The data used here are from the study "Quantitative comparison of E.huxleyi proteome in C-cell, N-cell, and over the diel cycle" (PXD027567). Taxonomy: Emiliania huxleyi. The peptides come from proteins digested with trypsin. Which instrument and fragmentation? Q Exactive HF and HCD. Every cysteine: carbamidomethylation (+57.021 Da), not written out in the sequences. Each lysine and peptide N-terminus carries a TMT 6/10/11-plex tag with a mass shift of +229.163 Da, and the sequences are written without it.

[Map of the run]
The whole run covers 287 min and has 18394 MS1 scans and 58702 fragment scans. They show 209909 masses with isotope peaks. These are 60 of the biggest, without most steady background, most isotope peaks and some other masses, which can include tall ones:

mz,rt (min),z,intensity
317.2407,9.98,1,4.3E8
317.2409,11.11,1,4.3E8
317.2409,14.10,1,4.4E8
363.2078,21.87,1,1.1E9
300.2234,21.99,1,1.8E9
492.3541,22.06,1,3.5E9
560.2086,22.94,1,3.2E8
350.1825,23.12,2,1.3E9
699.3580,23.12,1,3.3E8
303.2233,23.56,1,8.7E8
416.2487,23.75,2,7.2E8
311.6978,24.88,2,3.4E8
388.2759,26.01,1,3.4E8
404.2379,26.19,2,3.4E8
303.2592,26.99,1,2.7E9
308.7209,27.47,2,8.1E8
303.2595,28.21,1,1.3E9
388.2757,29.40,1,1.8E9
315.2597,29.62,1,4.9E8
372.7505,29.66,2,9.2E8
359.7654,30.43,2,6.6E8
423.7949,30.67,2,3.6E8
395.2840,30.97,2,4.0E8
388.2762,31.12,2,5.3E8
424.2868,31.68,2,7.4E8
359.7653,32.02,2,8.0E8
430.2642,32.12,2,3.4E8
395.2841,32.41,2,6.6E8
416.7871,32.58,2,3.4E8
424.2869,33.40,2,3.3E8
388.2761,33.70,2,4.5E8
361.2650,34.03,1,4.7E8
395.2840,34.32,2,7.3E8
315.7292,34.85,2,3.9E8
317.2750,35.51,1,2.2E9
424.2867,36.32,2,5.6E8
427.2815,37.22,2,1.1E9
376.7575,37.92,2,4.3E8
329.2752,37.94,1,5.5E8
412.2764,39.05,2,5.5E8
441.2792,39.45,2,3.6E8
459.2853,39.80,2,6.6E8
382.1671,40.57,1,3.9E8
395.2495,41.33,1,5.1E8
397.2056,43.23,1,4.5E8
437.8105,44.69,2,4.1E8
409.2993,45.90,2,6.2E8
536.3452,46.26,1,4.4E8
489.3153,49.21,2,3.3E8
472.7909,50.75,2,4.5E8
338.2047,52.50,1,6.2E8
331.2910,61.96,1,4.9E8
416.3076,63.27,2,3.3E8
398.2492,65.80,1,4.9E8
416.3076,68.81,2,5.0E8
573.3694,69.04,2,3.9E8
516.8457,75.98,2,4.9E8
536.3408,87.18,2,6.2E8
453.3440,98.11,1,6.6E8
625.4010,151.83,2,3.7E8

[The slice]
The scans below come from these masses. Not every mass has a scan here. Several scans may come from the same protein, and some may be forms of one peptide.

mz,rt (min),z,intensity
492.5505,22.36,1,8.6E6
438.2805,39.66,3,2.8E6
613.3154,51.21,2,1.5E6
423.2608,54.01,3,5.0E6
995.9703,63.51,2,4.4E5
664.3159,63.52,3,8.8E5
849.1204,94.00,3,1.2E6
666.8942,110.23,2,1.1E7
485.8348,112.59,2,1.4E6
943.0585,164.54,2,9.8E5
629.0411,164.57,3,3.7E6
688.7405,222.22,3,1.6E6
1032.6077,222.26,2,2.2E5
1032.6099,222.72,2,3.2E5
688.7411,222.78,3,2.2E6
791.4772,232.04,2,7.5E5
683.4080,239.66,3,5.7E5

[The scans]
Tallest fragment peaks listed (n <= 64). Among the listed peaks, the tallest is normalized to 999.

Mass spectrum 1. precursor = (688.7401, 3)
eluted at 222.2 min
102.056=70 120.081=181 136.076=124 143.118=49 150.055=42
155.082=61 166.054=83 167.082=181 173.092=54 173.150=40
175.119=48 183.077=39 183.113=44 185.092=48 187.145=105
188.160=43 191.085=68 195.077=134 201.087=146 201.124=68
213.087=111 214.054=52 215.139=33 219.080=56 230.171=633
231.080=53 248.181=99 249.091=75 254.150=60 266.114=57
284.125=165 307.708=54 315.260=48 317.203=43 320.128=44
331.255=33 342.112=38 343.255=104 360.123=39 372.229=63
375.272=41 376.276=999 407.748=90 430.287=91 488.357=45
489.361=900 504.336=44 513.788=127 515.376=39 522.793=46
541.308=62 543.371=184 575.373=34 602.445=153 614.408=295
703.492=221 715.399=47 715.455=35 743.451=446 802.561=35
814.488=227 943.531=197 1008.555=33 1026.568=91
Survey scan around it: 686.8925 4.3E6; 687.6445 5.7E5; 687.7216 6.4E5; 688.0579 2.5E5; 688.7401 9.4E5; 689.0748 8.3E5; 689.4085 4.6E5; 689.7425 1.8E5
Likeliest peptide: LSLAEAETM(+15.99)AVTILK, probability 0.99
Fragment ions:
- y1, 376.276
- y2, 489.361
- y3, 602.445
- y4, 703.492
- y5, 802.561
- b1, 343.255
- b2, 430.287
- b3, 543.371
- b4, 614.408
- b5, 743.451
- b6, 814.488
- b7, 943.531
- b8-H2O, 1026.568
- a1, 315.260
- a3, 515.376
- a5, 715.455
- internal AE-CO, 173.092
- internal AE-H2O, 183.077
- internal SL-H2O, 183.113
- internal TI-CO, 187.145
- internal M(+15.99)A-CO, 191.085
- internal AE, 201.087
- internal SL, 201.124
- internal TI, 215.139
- internal M(+15.99)A, 219.080
- internal TM(+15.99)-H2O, 231.080
- internal TM(+15.99), 249.091
- internal TM(+15.99)A, 320.128
- immonium E, 102.056
- intact tag, 230.171

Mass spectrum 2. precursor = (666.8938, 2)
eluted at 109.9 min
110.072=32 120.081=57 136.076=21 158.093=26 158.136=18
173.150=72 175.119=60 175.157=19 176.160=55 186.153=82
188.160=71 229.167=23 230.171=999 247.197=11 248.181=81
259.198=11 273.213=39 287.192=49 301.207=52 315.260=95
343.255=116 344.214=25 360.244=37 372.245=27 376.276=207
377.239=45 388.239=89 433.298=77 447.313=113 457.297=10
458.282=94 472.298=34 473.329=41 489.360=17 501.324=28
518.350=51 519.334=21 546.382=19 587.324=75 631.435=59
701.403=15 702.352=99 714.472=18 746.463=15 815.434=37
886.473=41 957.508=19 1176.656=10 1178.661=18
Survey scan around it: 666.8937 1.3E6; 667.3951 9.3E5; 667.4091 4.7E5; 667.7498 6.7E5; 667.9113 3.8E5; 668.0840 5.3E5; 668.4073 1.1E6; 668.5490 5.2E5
Likeliest peptide: LEDDLAAK, probability 0.99
Fragment ions:
- y1, 376.276
- y2, 447.313
- y3, 518.350
- y4, 631.435
- y5, 746.463
- b1, 343.255
- b2, 472.298
- b3, 587.324
- b4, 702.352
- b5, 815.434
- b6, 886.473
- b7, 957.508
- y3-NH3, 501.324
- a1, 315.260
- intact tag, 230.171

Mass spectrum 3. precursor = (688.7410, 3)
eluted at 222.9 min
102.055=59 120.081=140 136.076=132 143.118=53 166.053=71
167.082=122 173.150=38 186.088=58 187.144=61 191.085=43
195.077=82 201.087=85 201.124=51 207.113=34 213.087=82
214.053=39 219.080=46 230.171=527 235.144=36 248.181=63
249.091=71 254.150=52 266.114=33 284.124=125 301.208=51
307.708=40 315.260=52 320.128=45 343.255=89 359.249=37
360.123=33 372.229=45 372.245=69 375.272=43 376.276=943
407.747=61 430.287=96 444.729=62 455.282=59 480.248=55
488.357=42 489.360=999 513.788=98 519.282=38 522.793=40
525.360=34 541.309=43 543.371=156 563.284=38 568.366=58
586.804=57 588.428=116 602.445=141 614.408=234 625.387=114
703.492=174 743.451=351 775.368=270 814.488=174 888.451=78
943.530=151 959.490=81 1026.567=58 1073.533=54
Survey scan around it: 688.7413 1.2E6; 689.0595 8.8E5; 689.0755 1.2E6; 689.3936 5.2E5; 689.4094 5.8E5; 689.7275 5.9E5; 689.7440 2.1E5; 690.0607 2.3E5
The same precursor as scan 1. The peaks in common include that scan's b4, b5, b6, b7, y1, y2, y3 and y4.
Likeliest peptide: LSLAEAETM(+15.99)AVTILK, probability 0.99
Fragment ions:
- y1, 376.276
- y2, 489.360
- y3, 602.445
- y4, 703.492
- b1, 343.255
- b2, 430.287
- b3, 543.371
- b4, 614.408
- b5, 743.451
- b6, 814.488
- b7, 943.530
- y1-NH3, 359.249
- b3-H2O, 525.360
- b8-H2O, 1026.567
- a1, 315.260
- internal M(+15.99)A-CO, 191.085
- internal AE, 201.087
- internal SL, 201.124
- internal M(+15.99)A, 219.080
- internal TM(+15.99), 249.091
- internal TM(+15.99)A, 320.128
- immonium E, 102.055
- intact tag, 230.171
Probable second peptide in the scan: LSDDDIANVAAYVIK/3 at m/z 689.06, with y3 588.428, b5 775.368, b6 888.451, b7 959.490, b8 1073.533

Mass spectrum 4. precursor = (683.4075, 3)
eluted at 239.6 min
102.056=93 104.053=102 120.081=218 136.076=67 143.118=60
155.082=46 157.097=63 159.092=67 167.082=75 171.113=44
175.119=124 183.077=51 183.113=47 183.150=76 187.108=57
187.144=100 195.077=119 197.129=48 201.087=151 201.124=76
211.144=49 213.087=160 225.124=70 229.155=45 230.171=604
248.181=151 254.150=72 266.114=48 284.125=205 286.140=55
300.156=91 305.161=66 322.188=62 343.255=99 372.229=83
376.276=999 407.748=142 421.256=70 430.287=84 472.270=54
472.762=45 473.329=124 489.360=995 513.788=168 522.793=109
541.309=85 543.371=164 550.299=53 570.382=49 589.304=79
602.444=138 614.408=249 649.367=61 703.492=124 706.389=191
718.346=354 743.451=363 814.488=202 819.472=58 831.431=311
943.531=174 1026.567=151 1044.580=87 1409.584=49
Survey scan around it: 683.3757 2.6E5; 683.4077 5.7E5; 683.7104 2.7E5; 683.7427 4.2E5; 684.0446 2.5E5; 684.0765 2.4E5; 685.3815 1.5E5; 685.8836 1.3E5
Relative to scan 1, the neutral mass is about 16.00 Da lighter. The peaks in common include scan 1's b4, b5, b6, b7, y1, y2, y3 and y4.
Likeliest peptide: LSLAEAETMAVTILK, probability 0.99
Fragment ions:
- y1, 376.276
- y2, 489.360
- y3, 602.444
- y4, 703.492
- b1, 343.255
- b2, 430.287
- b3, 543.371
- b4, 614.408
- b5, 743.451
- b6, 814.488
- b7, 943.531
- b8, 1044.580
- b8-H2O, 1026.567
- internal AV-CO, 143.118
- internal AV, 171.113
- internal AE-H2O, 183.077
- internal SL-H2O, 183.113
- internal AE, 201.087
- internal SL, 201.124
- immonium E, 102.056
- immonium M, 104.053
- intact tag, 230.171

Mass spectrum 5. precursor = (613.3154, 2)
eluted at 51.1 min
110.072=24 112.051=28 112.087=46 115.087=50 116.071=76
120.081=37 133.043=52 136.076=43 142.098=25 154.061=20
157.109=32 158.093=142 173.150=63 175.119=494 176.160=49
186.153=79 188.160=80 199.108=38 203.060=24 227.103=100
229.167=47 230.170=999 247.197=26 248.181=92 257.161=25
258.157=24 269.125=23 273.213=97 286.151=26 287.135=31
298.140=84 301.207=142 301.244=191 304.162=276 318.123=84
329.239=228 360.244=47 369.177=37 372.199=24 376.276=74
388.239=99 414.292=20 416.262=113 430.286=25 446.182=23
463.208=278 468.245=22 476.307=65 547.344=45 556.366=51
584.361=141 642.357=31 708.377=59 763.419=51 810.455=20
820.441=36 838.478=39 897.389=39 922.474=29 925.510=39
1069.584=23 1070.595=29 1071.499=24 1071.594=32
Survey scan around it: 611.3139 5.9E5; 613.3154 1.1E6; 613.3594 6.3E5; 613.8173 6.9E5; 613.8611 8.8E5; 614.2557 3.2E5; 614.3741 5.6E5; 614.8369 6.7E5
Likeliest peptide: VFATDGACR, probability 0.80
Fragment ions:
- y1, 175.119
- y4, 463.208
- y8, 897.389
- b1, 329.239
- b2, 476.307
- b3, 547.344
- b5, 763.419
- b6, 820.441
- y1-H2O, 157.109
- y1-NH3, 158.093
- y2-NH3, 318.123
- y4-NH3, 446.182
- a1, 301.244
- immonium R-NH3, 112.087
- immonium F, 120.081
- immonium C(cam), 133.043
- intact tag, 230.170
Probable second peptide in the scan: ASPVPEAAVR/2 at m/z 613.36, with b2 388.239, y4 416.262, b4 584.361, y6 642.357, b6 810.455, y8 838.478, y9 925.510

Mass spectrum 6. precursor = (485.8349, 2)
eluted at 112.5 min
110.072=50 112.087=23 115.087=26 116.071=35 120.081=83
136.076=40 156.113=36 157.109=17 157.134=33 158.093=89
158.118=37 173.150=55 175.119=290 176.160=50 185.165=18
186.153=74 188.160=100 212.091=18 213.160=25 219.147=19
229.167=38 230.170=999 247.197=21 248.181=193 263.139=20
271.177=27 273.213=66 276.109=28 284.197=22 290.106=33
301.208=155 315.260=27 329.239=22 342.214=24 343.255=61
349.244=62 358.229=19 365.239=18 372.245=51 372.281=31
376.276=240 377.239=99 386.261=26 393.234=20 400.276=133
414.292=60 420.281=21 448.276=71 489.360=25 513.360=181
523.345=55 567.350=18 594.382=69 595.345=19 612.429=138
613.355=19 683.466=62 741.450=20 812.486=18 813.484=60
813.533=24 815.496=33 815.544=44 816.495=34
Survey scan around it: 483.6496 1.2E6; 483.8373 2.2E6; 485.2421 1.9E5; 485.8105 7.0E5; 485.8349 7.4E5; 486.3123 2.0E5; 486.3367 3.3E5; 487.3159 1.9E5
Likeliest peptide: AVLVALR, probability 0.85
Fragment ions:
- y1, 175.119
- b1, 301.208
- b2, 400.276
- b3, 513.360
- b4, 612.429
- b5, 683.466
- y1-H2O, 157.109
- y1-NH3, 158.093
- y2-NH3, 271.177
- y3-NH3, 342.214
- a1, 273.213
- a2, 372.281
- internal LVA, 284.197
- immonium R-NH3, 112.087
- intact tag, 230.170

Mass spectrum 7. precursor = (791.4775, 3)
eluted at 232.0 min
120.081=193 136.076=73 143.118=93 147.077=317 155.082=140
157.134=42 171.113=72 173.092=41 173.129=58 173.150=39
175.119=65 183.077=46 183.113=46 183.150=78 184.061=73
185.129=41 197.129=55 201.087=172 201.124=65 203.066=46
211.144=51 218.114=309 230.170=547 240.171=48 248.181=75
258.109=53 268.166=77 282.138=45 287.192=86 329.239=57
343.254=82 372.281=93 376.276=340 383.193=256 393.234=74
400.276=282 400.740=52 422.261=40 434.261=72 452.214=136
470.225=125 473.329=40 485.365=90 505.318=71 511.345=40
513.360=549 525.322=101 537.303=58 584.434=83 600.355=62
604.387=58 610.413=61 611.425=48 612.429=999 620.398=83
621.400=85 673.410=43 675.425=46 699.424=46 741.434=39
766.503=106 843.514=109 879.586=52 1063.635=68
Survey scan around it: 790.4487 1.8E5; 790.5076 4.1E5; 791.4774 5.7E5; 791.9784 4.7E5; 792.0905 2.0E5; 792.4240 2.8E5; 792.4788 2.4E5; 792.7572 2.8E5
Likeliest peptide: IGTTAIGIATAEGVVIAVEK via the M+1 peak, probability 0.75
Fragment ions:
- y1, 376.276
- y2, 505.318
- y3, 604.387
- y4, 675.425
- b1, 343.254
- b2, 400.276
- b5, 673.410
- b7, 843.514
- a2, 372.281
- a3, 473.329
- intact tag, 230.170

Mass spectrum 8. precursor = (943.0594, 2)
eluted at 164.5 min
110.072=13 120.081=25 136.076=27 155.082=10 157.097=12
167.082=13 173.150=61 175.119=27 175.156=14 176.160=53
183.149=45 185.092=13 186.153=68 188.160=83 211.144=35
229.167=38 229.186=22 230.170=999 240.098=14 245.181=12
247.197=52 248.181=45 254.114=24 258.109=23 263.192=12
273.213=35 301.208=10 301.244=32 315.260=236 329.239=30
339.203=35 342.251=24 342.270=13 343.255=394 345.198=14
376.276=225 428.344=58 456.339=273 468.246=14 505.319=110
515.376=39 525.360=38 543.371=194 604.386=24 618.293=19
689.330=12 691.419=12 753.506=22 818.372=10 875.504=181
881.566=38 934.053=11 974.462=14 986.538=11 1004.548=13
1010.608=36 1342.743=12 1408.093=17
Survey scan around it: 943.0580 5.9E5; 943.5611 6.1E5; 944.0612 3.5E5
Likeliest peptide: LLSPLQEPSSVEK, probability 0.99
Fragment ions:
- y1, 376.276
- y2, 505.319
- y3, 604.386
- y4, 691.419
- y6, 875.504
- y7, 1004.548
- y10, 1342.743
- b1, 343.255
- b2, 456.339
- b3, 543.371
- b5, 753.506
- b6, 881.566
- b7, 1010.608
- y7-H2O, 986.538
- b3-H2O, 525.360
- a1, 315.260
- a2, 428.344
- a3, 515.376
- precursor-H2O++, 934.053
- internal SP-CO, 157.097
- internal SP-H2O, 167.082
- internal PL-CO, 183.149
- internal SP, 185.092
- internal PL, 211.144
- internal QE-H2O, 240.098
- internal QE, 258.109
- internal PLQ, 339.203
- internal PLQE, 468.246
- intact tag, 230.170

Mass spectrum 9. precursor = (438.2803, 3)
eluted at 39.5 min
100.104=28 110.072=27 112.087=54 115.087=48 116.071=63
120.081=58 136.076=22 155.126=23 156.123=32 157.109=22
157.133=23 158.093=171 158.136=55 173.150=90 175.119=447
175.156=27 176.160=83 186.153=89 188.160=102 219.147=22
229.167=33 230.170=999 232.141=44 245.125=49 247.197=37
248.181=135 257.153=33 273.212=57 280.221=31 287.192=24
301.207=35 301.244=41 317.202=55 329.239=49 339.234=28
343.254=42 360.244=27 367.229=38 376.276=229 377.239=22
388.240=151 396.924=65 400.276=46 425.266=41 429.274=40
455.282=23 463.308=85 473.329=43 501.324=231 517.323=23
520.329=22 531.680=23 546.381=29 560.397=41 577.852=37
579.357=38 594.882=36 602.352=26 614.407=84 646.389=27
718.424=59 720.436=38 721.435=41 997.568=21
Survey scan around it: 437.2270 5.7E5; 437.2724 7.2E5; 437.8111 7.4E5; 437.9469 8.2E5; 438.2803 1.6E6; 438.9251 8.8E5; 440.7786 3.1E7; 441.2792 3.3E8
Likeliest peptide: unknown

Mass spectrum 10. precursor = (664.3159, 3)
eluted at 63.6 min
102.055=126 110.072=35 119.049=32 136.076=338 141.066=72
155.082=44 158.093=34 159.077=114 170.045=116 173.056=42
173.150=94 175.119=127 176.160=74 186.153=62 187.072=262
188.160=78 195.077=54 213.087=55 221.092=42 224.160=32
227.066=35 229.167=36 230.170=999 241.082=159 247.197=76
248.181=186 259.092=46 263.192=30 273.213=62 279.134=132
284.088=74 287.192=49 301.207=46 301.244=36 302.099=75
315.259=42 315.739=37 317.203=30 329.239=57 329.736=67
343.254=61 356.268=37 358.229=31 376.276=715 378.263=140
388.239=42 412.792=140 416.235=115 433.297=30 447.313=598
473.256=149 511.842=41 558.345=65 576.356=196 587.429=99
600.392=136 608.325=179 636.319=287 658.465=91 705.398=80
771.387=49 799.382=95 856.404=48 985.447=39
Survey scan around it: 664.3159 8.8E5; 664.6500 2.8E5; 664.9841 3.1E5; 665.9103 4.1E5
Likeliest peptide: GEGYYGEDGEEEAK, probability 0.99
Fragment ions:
- y1, 376.276
- y2, 447.313
- y2++, 224.160
- y3, 576.356
- y4, 705.398
- b1, 287.192
- b2, 416.235
- b3, 473.256
- b4, 636.319
- b5, 799.382
- b6, 856.404
- b7, 985.447
- y3-H2O, 558.345
- a2, 388.239
- a4, 608.325
- a5, 771.387
- internal GED-H2O, 284.088
- internal GED, 302.099
- immonium E, 102.055
- immonium Y, 136.076
- intact tag, 230.170

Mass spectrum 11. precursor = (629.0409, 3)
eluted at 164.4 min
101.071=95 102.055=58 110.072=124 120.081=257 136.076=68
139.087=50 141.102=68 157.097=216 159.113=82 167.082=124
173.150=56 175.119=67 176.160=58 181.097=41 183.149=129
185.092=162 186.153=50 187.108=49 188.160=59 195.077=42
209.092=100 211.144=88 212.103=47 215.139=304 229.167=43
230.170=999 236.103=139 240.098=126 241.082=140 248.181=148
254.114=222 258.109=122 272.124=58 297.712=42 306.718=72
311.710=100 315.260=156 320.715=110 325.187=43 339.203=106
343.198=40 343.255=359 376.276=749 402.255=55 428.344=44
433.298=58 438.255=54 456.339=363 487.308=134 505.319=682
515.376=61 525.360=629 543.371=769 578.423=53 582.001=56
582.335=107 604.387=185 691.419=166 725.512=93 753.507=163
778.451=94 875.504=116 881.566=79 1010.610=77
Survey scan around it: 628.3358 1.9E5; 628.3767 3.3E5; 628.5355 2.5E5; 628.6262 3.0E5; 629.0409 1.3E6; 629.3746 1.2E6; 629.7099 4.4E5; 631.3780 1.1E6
The same neutral mass as scan 8, in a different charge state and at about the same time. Recurring here: scan 8's b5, b6, b7, y1, y2, y3, y4 and y6.
Likeliest peptide: LLSPLQEPSSVEK, probability 0.99
Fragment ions:
- y1, 376.276
- y2, 505.319
- y3, 604.387
- y4, 691.419
- y5, 778.451
- y6, 875.504
- y6++, 438.255
- b1, 343.255
- b2, 456.339
- b3, 543.371
- b5, 753.507
- b6, 881.566
- b7, 1010.610
- y2-H2O, 487.308
- b3-H2O, 525.360
- a1, 315.260
- a2, 428.344
- a3, 515.376
- a5, 725.512
- internal SP-CO, 157.097
- internal SV-CO, 159.113
- internal SP-H2O, 167.082
- internal PL-CO, 183.149
- internal SP, 185.092
- internal SV, 187.108
- internal PL, 211.144
- internal QE-H2O, 240.098
- internal PSS-H2O, 254.114
- internal QE, 258.109
- internal PSS, 272.124
- internal PLQ, 339.203
- immonium Q, 101.071
- immonium E, 102.055
- intact tag, 230.170

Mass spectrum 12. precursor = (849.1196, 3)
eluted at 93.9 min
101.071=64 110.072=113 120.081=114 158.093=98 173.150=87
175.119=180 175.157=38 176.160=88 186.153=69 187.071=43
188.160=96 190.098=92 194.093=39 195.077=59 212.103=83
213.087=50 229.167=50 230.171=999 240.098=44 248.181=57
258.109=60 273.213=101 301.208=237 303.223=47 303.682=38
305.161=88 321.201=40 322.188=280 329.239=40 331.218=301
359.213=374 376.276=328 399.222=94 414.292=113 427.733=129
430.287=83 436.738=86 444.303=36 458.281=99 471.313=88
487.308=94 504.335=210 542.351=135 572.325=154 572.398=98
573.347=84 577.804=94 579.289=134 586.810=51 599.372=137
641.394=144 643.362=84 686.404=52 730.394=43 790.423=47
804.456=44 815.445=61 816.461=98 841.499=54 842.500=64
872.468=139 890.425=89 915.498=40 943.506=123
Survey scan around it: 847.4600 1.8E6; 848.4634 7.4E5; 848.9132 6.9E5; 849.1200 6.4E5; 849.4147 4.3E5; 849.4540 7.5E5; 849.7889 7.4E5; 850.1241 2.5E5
Likeliest peptide: AIGAGSEGAQTALQEQYHQK, probability 0.99
Fragment ions:
- y1, 376.276
- y2, 504.335
- y3, 641.394
- y3++, 321.201
- y4, 804.456
- b1, 301.208
- b2, 414.292
- b3, 471.313
- b4, 542.351
- b5, 599.372
- b6, 686.404
- b7, 815.445
- b8, 872.468
- b9, 943.506
- y2-NH3, 487.308
- y5-NH3, 915.498
- a1, 273.213
- internal EGA-H2O, 240.098
- internal EGA, 258.109
- immonium Q, 101.071
- immonium H, 110.072
- intact tag, 230.171

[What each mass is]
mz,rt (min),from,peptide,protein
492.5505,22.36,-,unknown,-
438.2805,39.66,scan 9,unknown,-
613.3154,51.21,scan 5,VFATDGACR (uncertain),"Rieske domain-containing protein (R1D7S7), if the peptide is right"
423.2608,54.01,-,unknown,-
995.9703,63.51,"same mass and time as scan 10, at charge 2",GEGYYGEDGEEEAK,Rieske domain-containing protein (R1D7S7)
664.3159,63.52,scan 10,GEGYYGEDGEEEAK,Rieske domain-containing protein (R1D7S7)
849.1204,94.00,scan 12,AIGAGSEGAQTALQEQYHQK,Proteasome alpha-type subunits domain-containing protein (A0A6V2Q4R6)
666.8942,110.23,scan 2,LEDDLAAK,Rieske domain-containing protein (R1D7S7)
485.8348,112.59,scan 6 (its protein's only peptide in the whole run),AVLVALR,Glutathione transferase (A0A7S3X427) (rests on one peptide)
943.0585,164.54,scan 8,LLSPLQEPSSVEK,Proteasome alpha-type subunits domain-containing protein (A0A6V2Q4R6)
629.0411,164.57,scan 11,LLSPLQEPSSVEK,Proteasome alpha-type subunits domain-containing protein (A0A6V2Q4R6)
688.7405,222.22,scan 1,LSLAEAETM(+15.99)AVTILK,Proteasome alpha-type subunits domain-containing protein (A0A6V2Q4R6)
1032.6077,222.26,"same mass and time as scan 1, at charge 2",LSLAEAETM(+15.99)AVTILK,Proteasome alpha-type subunits domain-containing protein (A0A6V2Q4R6)
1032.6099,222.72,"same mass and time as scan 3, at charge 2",LSLAEAETM(+15.99)AVTILK,Proteasome alpha-type subunits domain-containing protein (A0A6V2Q4R6)
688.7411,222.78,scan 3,LSLAEAETM(+15.99)AVTILK,Proteasome alpha-type subunits domain-containing protein (A0A6V2Q4R6)
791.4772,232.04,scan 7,IGTTAIGIATAEGVVIAVEK via the M+1 peak (uncertain),"Proteasome alpha-type subunits domain-containing protein (A0A6V2Q4R6), if the peptide is right"
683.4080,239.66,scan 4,LSLAEAETMAVTILK,Proteasome alpha-type subunits domain-containing protein (A0A6V2Q4R6)

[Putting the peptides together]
- Scans 1, 3, 4, 8, 11 and 12: 3 peptides of Proteasome alpha-type subunits domain-containing protein (EHUX00137_LOCUS15054, A0A6V2Q4R6). These scans cover residues 54-66 and 167-201 of its 302 residues. Scan 7 may belong here too.
- Scans 2 and 10: 2 peptides of Rieske domain-containing protein (EMIHUDRAFT_434327, R1D7S7). These scans cover residues 46-53 and 86-99 of its 197 residues. Scan 5 may belong here too.